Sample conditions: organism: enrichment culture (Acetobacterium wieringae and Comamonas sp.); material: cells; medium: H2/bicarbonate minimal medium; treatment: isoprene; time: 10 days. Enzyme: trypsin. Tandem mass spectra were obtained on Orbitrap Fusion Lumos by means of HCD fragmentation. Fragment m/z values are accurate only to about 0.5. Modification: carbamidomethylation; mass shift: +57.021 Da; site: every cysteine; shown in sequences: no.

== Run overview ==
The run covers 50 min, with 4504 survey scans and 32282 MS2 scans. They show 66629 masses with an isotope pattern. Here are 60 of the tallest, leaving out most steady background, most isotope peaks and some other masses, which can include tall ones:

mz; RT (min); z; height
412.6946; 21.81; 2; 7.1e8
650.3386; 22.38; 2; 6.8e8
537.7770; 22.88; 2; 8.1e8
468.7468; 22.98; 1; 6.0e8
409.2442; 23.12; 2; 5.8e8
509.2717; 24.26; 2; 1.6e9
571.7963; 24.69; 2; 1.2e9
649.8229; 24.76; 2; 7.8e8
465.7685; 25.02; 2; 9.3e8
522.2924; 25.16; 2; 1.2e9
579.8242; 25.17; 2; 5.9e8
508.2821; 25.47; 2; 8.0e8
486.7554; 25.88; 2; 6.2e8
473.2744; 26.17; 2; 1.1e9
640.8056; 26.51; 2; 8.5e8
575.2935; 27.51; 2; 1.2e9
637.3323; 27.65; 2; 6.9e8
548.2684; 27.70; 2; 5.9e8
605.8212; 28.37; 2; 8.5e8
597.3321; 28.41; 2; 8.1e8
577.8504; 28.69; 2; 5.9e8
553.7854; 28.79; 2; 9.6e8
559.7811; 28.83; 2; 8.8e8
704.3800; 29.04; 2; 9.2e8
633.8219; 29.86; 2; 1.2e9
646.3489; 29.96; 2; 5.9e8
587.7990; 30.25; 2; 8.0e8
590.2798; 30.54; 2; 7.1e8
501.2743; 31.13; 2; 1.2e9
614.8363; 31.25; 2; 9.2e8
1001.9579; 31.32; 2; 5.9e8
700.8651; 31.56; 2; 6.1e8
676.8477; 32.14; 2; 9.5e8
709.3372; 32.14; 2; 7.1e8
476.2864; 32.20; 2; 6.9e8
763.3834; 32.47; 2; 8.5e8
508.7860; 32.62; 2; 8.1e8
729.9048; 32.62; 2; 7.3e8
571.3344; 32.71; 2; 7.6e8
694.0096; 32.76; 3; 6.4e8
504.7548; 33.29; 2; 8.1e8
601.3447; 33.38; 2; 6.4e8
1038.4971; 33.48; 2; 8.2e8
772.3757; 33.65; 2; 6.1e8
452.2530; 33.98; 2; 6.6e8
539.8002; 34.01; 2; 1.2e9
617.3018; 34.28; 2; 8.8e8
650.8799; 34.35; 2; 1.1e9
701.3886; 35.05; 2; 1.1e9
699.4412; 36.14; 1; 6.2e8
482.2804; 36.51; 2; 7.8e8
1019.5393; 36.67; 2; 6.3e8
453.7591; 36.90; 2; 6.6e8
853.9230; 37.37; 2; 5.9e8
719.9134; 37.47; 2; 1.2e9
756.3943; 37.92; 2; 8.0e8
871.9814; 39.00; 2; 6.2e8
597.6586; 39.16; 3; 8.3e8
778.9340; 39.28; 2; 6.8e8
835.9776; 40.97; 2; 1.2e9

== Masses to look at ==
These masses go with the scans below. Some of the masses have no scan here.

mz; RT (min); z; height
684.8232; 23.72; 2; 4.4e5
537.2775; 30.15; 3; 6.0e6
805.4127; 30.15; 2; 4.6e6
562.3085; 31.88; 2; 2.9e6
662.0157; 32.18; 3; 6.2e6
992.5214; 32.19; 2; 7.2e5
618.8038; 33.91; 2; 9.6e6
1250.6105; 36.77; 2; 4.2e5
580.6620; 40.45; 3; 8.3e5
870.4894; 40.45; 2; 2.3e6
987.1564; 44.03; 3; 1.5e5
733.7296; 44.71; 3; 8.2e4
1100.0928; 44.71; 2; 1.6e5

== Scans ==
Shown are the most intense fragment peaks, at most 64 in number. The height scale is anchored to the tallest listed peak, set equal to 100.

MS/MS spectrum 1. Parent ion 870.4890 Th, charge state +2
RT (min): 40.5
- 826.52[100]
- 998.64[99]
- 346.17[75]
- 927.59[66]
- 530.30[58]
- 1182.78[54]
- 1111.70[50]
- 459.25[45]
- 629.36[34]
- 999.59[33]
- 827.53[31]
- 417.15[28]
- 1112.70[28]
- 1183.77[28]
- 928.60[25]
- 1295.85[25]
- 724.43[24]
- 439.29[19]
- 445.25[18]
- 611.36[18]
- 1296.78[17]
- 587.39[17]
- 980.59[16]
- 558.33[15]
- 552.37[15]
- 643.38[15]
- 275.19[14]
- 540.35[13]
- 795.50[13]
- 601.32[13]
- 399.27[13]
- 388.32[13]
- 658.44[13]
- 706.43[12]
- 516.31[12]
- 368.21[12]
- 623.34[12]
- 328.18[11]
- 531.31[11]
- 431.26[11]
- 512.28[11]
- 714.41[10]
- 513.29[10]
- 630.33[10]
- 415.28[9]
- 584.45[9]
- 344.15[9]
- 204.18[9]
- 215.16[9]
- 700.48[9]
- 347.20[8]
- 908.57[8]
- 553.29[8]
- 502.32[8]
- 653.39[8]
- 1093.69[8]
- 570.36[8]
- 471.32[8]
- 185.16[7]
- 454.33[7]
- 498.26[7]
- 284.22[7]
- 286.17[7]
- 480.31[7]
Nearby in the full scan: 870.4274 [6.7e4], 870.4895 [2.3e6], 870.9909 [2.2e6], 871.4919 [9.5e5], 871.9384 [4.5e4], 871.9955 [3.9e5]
Top candidate: VDMVLAIATPAAQAIAGK (99%)
Assigned peaks: 826.52 y(9), 998.64 y(11), 346.17 b(3), 927.59 y(10), 530.30 a(5), 1182.78 y(13), 1111.70 y(12), 459.25 y(5), 629.36 b(6), 999.59 y(11) isotope, 827.53 y(9) isotope, 1112.70 y(12) isotope, 1183.77 y(13) isotope, 928.60 y(10) isotope, 1295.85 y(14), 724.43 b(7)-H2O, 445.25 b(4), 611.36 b(6)-H2O, 1296.78 y(14) isotope, 587.39 y(6), 980.59 y(11)-H2O, 558.33 b(5), 275.19 y(3), 540.35 b(5)-H2O, 795.50 b(8)-H2O, 601.32 a(6), 388.32 y(4), 658.44 y(7), 328.18 b(3)-H2O, 714.41 a(7), 630.33 b(6) isotope, 204.18 y(2), 215.16 b(2), 1093.69 y(12)-H2O, 570.36 y(6)-NH3

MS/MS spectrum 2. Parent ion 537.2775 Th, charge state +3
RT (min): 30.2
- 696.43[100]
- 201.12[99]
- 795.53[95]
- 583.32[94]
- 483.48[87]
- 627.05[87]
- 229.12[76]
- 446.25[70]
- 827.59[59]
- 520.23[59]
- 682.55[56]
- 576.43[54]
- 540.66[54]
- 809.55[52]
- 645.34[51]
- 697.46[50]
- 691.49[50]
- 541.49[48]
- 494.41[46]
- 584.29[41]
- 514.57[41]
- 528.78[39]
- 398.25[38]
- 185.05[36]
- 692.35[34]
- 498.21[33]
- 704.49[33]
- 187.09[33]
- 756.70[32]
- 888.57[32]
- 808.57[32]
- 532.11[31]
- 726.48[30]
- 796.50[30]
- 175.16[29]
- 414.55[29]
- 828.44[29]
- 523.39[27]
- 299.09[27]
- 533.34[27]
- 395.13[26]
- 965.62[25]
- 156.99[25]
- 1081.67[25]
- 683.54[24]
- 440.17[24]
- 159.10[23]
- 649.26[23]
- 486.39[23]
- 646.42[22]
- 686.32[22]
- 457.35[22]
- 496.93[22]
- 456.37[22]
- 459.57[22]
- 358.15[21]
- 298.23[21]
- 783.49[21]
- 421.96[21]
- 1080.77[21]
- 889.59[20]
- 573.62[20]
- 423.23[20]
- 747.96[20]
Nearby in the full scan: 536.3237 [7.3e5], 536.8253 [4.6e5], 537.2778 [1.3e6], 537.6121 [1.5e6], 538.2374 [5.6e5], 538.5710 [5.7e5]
Top candidate: VEETADGLVIHGVDR (99%)
Assigned peaks: 696.43 y(6), 201.12 a(2), 795.53 y(7), 583.32 y(5), 483.48 y(9)++, 627.05 y(12)++, 229.12 b(2), 446.25 y(4), 576.43 y(11)++, 540.66 y(10)++, 645.34 b(6), 697.46 y(6) isotope, 691.49 y(13)++, 584.29 y(5) isotope, 514.57 b(10)++, 398.25 y(7)++, 796.50 y(7) isotope, 175.16 y(1), 965.62 y(9), 646.42 b(6) isotope, 358.15 b(3)

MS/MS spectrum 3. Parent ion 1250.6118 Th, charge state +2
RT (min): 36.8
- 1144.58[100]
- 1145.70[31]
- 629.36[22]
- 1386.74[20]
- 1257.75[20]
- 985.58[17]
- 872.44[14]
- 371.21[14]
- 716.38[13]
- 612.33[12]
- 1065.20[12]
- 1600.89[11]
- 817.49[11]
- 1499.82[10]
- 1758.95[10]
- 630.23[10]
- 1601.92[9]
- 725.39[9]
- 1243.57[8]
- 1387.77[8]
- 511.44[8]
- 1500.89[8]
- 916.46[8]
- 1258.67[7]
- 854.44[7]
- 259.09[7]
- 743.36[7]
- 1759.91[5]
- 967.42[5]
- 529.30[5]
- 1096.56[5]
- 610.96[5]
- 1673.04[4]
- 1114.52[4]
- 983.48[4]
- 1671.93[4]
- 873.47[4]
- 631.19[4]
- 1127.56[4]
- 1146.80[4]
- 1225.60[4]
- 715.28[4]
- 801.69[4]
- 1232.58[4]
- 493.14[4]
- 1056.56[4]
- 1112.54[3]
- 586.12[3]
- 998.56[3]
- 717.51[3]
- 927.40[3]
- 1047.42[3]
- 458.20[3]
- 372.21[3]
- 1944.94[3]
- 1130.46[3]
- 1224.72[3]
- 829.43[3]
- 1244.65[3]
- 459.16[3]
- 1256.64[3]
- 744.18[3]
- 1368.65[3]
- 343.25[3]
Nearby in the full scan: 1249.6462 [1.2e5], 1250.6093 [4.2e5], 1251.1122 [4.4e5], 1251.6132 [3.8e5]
Top candidate: EEIPSGESATIEIPMVTSPNAEAK (99%)
Assigned peaks: 1144.58 y(11), 1145.70 y(11) isotope, 629.36 y(6), 1386.74 y(13), 1257.75 y(12), 872.44 a(9), 716.38 y(7), 612.33 y(6)-NH3, 1065.20 y(21)++, 1600.89 y(15), 817.49 y(8), 1499.82 y(14), 1758.95 y(17), 630.23 y(6) isotope, 1601.92 y(15) isotope, 725.39 b(7)-NH3, 1243.57 b(12), 1387.77 y(13) isotope, 1500.89 y(14) isotope, 916.46 y(9), 1258.67 y(12) isotope, 259.09 b(2), 1759.91 y(17) isotope, 1096.56 b(11)-H2O, 1673.04 y(16) isotope, 1114.52 b(11), 983.48 b(10)-H2O, 1671.93 y(16), 1127.56 y(11)-NH3, 1225.60 b(12)-H2O, 717.51 y(7) isotope, 1047.42 y(10), 372.21 b(3), 1944.94 y(19), 829.43 b(8), 1244.65 b(12) isotope, 1368.65 y(13)-H2O

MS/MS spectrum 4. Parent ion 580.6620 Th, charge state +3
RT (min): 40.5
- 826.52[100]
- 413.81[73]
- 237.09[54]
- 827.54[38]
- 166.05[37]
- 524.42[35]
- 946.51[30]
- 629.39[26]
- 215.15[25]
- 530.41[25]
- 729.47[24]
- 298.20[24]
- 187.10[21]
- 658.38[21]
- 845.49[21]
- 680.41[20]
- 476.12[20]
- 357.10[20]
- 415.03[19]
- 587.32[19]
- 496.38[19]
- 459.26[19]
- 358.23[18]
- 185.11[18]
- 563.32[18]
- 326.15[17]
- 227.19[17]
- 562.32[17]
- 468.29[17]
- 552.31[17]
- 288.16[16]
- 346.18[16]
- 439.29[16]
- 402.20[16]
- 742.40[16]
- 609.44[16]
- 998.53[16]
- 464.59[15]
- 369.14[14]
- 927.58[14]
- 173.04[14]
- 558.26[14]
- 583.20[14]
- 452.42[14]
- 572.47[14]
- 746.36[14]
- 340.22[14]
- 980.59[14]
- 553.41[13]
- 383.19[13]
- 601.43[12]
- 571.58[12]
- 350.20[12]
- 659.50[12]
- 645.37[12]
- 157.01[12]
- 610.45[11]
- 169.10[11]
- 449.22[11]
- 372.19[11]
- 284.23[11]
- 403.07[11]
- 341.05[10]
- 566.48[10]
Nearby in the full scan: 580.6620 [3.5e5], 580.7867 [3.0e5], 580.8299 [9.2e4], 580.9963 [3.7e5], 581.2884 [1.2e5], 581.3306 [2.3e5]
Same neutral mass as scan 1, in a different charge state and at about the same time. Shared peaks include scan 1's b(5), b(6), y(5), y(6), y(7), y(9), y(10) and y(11).
Top candidate: VDMVLAIATPAAQAIAGK (99%)
Assigned peaks: 826.52 y(9), 413.81 y(9)++, 827.54 y(9) isotope, 629.39 b(6), 215.15 b(2), 729.47 y(8), 187.10 a(2) or y(2)-NH3, 658.38 y(7), 587.32 y(6), 459.26 y(5), 346.18 b(3), 742.40 b(7), 998.53 y(11), 464.59 y(10)++, 927.58 y(10), 558.26 b(5)

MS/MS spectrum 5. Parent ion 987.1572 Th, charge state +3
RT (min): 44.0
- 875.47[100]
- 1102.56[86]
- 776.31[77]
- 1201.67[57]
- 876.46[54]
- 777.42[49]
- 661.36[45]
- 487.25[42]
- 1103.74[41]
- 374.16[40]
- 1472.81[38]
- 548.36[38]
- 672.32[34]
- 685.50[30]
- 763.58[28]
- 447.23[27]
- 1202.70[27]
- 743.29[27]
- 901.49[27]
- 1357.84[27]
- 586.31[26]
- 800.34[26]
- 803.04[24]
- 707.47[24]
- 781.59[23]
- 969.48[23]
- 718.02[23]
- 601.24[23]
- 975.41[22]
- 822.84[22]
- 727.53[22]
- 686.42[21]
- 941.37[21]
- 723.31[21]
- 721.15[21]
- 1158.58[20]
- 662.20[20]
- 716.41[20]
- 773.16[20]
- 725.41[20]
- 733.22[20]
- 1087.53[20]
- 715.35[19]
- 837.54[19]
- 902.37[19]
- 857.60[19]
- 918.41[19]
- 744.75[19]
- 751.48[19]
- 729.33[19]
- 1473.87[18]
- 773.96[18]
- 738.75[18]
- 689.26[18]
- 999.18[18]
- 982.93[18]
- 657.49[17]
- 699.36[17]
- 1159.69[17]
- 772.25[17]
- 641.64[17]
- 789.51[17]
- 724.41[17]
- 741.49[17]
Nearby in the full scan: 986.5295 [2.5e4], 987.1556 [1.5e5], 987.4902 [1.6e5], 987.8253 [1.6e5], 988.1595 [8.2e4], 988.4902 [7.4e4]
Top candidate: VVPFELPMGEGEAMN(deam)GVVNIVDLTGSQR (85%); or another sequence or form (15%)
Assigned peaks: 875.47 y(8), 1102.56 y(10), 776.31 y(7), 1201.67 y(11), 876.46 y(8) isotope, 777.42 y(7) isotope, 661.36 y(6), 1103.74 y(10) isotope, 1472.81 y(14), 548.36 y(5), 685.50 b(6), 447.23 y(4), 1202.70 y(11) isotope, 1357.84 y(13), 662.20 y(6) isotope, 1473.87 y(14) isotope

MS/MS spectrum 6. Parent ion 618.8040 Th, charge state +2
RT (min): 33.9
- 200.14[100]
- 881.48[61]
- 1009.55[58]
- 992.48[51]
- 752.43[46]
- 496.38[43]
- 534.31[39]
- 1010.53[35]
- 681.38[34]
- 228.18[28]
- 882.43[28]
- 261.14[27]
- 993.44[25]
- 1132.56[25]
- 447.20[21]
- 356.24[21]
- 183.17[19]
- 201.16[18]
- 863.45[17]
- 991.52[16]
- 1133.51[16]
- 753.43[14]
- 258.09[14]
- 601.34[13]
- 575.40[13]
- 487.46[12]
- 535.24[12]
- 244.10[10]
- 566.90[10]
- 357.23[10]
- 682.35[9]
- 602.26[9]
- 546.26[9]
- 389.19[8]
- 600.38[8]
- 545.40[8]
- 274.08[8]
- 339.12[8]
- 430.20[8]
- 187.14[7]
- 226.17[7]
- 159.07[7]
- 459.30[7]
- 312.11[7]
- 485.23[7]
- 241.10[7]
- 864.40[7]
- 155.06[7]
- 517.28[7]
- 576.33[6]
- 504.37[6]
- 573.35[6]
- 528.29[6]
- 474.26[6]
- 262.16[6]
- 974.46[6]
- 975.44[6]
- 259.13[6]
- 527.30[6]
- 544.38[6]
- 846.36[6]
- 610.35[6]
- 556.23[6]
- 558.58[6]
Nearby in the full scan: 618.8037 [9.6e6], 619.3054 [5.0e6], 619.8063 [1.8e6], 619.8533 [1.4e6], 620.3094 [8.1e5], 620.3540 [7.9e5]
Top candidate: NLQEAFSWNK (99%)
Assigned peaks: 200.14 a(2), 881.48 y(7), 1009.55 y(8), 992.48 y(8)-NH3, 752.43 y(6), 496.38 y(8)-H2O++, 534.31 y(4), 1010.53 y(8) isotope, 681.38 y(5), 228.18 b(2), 882.43 y(7) isotope, 261.14 y(2), 993.44 y(8)-NH3 isotope, 447.20 y(3), 356.24 b(3), 863.45 y(7)-H2O, 991.52 y(8)-H2O, 753.43 y(6) isotope, 535.24 y(4) isotope, 244.10 y(2)-NH3, 682.35 y(5) isotope, 339.12 b(3)-NH3, 430.20 y(3)-NH3, 159.07 Imm-W, 485.23 b(4), 517.28 y(4)-NH3, 528.29 a(5), 556.23 b(5)

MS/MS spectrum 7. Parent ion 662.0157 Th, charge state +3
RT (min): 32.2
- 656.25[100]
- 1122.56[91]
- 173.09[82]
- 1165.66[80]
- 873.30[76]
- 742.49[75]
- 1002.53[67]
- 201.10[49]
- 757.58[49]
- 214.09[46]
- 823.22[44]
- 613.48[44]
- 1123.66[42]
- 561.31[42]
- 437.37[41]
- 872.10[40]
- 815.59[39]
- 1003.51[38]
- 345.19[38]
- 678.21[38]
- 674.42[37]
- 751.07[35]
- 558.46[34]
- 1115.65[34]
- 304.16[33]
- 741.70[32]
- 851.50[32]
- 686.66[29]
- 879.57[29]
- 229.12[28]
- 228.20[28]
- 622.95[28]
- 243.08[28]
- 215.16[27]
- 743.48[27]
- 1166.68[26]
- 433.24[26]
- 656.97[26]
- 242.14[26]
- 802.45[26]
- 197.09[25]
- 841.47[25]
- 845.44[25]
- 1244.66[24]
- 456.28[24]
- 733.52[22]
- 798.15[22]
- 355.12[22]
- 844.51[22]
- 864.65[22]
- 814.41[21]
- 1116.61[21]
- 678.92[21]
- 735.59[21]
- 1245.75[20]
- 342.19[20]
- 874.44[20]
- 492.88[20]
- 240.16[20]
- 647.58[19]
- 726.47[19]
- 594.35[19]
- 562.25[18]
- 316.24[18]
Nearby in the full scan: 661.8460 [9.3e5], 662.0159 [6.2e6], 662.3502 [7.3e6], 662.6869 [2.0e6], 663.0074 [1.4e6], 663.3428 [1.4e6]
Top candidate: QLLEQQEIEAQIKEER (99%)
Assigned peaks: 873.30 y(7), 1002.53 y(8), 214.09 a(2), 561.31 y(4), 437.37 y(7)++, 872.10 y(14)++, 815.59 y(13)++, 1003.51 y(8) isotope, 674.42 y(5), 751.07 y(12)++, 558.46 y(9)++, 1115.65 y(9), 304.16 y(2), 622.95 y(10)++, 433.24 y(3), 242.14 b(2), 802.45 y(6), 1244.66 y(10), 456.28 a(4), 355.12 b(3), 1116.61 y(9) isotope, 1245.75 y(10) isotope, 874.44 y(7) isotope, 492.88 y(8)-H2O++, 594.35 b(5)-H2O, 562.25 y(4) isotope

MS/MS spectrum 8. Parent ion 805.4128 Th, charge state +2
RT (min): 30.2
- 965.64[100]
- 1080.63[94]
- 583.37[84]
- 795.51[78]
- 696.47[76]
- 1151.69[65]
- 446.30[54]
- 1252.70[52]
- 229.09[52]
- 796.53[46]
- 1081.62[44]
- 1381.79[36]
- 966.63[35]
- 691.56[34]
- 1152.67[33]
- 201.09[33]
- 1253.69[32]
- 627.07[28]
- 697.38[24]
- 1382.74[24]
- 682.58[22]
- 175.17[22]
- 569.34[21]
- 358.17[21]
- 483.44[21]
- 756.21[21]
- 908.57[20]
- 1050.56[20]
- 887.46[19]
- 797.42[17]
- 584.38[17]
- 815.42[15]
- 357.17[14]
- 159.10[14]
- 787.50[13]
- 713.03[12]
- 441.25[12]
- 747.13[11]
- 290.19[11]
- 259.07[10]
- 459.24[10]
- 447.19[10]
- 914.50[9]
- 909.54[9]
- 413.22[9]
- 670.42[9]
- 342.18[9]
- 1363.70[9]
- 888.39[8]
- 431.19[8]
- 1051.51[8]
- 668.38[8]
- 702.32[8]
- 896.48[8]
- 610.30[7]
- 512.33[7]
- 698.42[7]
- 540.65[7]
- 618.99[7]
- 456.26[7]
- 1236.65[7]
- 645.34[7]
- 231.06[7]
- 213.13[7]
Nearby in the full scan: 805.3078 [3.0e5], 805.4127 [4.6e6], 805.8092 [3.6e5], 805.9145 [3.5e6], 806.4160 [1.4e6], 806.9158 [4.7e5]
Same neutral mass as scan 2, in a different charge state and at about the same time. Recurring here: scan 2's y(4), y(5), y(6), y(7), y(9), y(9)++, y(12)++ and y(13)++.
Top candidate: VEETADGLVIHGVDR (99%)
Assigned peaks: 965.64 y(9), 1080.63 y(10), 583.37 y(5), 795.51 y(7), 696.47 y(6), 1151.69 y(11), 446.30 y(4), 1252.70 y(12), 229.09 b(2), 1081.62 y(10) isotope, 1381.79 y(13), 966.63 y(9) isotope, 691.56 y(13)++, 1152.67 y(11) isotope, 201.09 a(2), 1253.69 y(12) isotope, 627.07 y(12)++, 697.38 y(6) isotope, 1382.74 y(13) isotope, 682.58 y(13)-H2O++, 175.17 y(1), 358.17 b(3), 483.44 y(9)++, 756.21 y(14)++, 908.57 y(8), 584.38 y(5) isotope, 815.42 b(8), 441.25 b(4)-H2O, 747.13 y(14)-H2O++, 290.19 y(2), 459.24 b(4), 447.19 y(4) isotope, 914.50 b(9), 909.54 y(8) isotope, 1363.70 y(13)-H2O, 431.19 a(4), 702.32 b(7), 896.48 b(9)-H2O, 512.33 b(5)-H2O, 645.34 b(6)

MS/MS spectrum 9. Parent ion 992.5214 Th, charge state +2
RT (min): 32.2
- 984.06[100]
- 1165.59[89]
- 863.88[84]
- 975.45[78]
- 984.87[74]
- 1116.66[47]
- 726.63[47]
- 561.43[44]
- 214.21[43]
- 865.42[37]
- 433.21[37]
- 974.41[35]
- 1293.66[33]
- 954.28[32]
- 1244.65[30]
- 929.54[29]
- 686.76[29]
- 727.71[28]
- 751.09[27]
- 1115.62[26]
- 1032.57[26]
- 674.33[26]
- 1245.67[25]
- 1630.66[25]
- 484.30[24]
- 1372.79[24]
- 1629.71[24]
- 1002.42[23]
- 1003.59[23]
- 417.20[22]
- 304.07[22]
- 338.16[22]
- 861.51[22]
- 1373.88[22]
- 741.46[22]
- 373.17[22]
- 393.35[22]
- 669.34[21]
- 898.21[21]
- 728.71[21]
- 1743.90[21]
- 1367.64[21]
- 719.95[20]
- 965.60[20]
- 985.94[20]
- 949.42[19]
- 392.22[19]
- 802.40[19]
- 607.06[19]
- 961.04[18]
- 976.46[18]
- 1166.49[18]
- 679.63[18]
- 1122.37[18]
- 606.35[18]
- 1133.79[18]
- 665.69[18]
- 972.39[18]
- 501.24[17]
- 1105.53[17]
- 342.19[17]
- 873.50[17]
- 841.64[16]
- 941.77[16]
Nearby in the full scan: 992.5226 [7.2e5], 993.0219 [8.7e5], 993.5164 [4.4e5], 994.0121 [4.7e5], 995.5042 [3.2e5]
The same neutral mass as scan 7, at another charge and at about the same time. Recurring here: scan 7's y(4), y(5), y(6), y(7), y(8), y(9), y(10) and y(12)++.
Top candidate: QLLEQQEIEAQIKEER (99%)
Assigned peaks: 1165.59 b(10)-NH3, 561.43 y(4), 214.21 a(2), 433.21 y(3), 1293.66 b(11)-NH3, 1244.65 y(10), 751.09 y(12)++, 1115.62 y(9), 674.33 y(5), 1245.67 y(10) isotope, 1630.66 y(13) isotope, 484.30 b(4), 1372.79 y(11), 1629.71 y(13), 1002.42 y(8), 304.07 y(2), 338.16 b(3)-NH3, 1373.88 y(11) isotope, 802.40 y(6), 1166.49 b(10)-NH3 isotope, 873.50 y(7)

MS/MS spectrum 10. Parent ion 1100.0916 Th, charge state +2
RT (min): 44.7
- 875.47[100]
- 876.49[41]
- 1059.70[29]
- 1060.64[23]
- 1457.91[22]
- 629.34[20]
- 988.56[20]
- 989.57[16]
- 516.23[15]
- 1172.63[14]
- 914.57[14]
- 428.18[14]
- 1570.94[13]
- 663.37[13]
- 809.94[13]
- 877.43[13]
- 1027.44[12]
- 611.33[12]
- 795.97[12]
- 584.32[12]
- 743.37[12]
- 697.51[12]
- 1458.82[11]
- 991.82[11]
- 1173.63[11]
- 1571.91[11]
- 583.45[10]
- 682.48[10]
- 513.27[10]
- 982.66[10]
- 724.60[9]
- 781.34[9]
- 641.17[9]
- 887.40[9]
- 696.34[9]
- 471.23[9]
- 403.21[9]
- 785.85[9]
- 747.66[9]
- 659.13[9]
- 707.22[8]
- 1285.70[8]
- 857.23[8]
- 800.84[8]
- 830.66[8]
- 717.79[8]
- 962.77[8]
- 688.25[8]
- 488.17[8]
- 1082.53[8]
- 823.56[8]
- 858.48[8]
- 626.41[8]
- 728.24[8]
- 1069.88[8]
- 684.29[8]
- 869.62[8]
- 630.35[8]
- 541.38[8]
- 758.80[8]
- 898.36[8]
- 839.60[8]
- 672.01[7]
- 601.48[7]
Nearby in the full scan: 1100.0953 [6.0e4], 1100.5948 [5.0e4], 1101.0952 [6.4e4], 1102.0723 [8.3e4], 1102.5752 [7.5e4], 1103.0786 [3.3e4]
Top candidate: TGDELLLGDLLAIPDSQISTK (99%)
Assigned peaks: 875.47 y(8), 876.49 y(8) isotope, 1059.70 y(10), 1060.64 y(10) isotope, 1457.91 y(14), 629.34 b(6), 988.56 y(9), 516.23 b(5), 1172.63 y(11), 914.57 b(9), 1570.94 y(15), 663.37 y(6), 1027.44 b(10), 611.33 b(6)-H2O, 1458.82 y(14) isotope, 1173.63 y(11) isotope, 1571.91 y(15) isotope, 781.34 b(8)-H2O, 403.21 b(4), 1285.70 y(12), 488.17 a(5), 630.35 b(6) isotope, 601.48 a(6)

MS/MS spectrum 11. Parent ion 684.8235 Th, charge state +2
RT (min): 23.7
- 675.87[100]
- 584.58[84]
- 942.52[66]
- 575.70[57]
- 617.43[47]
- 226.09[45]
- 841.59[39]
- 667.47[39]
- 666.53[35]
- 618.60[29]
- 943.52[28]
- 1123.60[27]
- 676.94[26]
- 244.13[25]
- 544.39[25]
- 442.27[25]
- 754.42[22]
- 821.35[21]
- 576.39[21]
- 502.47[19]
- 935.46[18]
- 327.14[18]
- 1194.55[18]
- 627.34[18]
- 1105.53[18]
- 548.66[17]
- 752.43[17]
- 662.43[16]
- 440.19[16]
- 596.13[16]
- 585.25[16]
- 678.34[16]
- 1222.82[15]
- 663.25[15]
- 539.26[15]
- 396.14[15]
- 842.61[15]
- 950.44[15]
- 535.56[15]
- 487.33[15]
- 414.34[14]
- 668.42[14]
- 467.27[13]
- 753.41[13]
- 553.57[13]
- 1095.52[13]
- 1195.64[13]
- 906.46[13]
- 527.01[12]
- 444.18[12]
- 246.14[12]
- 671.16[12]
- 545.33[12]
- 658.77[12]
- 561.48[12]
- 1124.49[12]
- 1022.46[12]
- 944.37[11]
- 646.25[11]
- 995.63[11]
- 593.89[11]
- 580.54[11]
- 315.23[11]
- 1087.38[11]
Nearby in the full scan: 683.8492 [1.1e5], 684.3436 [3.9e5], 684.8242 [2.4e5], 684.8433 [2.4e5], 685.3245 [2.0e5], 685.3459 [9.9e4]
Top candidate: RETDDFGNSTVK (99%)
Assigned peaks: 675.87 parent-H2O++, 617.43 b(5), 1123.60 b(10), 821.35 b(7), 502.47 b(4), 935.46 b(8), 1105.53 b(10)-H2O, 548.66 y(5), 752.43 y(7), 1222.82 b(11), 246.14 y(2), 1124.49 b(10) isotope, 1022.46 b(9)

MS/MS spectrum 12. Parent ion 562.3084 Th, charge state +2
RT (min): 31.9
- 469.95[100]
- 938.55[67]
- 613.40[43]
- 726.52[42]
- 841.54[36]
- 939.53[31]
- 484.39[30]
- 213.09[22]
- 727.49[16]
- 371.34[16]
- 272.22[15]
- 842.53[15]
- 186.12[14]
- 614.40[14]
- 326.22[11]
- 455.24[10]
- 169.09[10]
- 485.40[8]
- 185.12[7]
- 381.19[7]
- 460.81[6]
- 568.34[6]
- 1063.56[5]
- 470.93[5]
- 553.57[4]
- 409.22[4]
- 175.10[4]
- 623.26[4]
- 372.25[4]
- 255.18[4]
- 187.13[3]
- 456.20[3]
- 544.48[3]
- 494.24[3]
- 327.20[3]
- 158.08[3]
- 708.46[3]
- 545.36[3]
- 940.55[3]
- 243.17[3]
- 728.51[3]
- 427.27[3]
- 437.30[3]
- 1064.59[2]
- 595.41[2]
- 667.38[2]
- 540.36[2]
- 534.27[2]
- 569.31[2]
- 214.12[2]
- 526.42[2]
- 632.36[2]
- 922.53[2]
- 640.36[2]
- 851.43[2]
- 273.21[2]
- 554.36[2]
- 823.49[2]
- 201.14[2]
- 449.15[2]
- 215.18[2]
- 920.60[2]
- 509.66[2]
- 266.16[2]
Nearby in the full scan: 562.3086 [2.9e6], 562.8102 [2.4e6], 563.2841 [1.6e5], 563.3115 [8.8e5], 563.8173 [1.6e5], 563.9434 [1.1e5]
Top candidate: ANPDLEIVPR (99%)
Assigned peaks: 469.95 y(8)++, 938.55 y(8), 613.40 y(5), 726.52 y(6), 841.54 y(7), 939.53 y(8) isotope, 484.39 y(4), 727.49 y(6) isotope, 371.34 y(3), 272.22 y(2), 842.53 y(7) isotope, 186.12 b(2), 614.40 y(5) isotope, 169.09 b(2)-NH3, 485.40 y(4) isotope, 381.19 b(4)-NH3, 175.10 y(1), 623.26 b(6)-NH3, 372.25 y(3) isotope, 494.24 b(5)-NH3, 708.46 y(6)-H2O, 595.41 y(5)-H2O, 640.36 b(6), 823.49 y(7)-H2O, 920.60 y(8)-H2O, 266.16 b(3)-NH3

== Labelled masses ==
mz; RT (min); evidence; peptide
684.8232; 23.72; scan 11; RETDDFGNSTVK
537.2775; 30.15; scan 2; VEETADGLVIHGVDR
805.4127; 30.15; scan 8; VEETADGLVIHGVDR
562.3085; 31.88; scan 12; ANPDLEIVPR
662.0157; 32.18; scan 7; QLLEQQEIEAQIKEER
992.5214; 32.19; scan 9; QLLEQQEIEAQIKEER
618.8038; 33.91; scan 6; NLQEAFSWNK
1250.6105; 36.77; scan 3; EEIPSGESATIEIPMVTSPNAEAK
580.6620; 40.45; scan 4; VDMVLAIATPAAQAIAGK
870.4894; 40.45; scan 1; VDMVLAIATPAAQAIAGK
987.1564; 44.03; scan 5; VVPFELPMGEGEAMN(deam)GVVNIVDLTGSQR
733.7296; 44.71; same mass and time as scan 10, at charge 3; TGDELLLGDLLAIPDSQISTK
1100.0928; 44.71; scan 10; TGDELLLGDLLAIPDSQISTK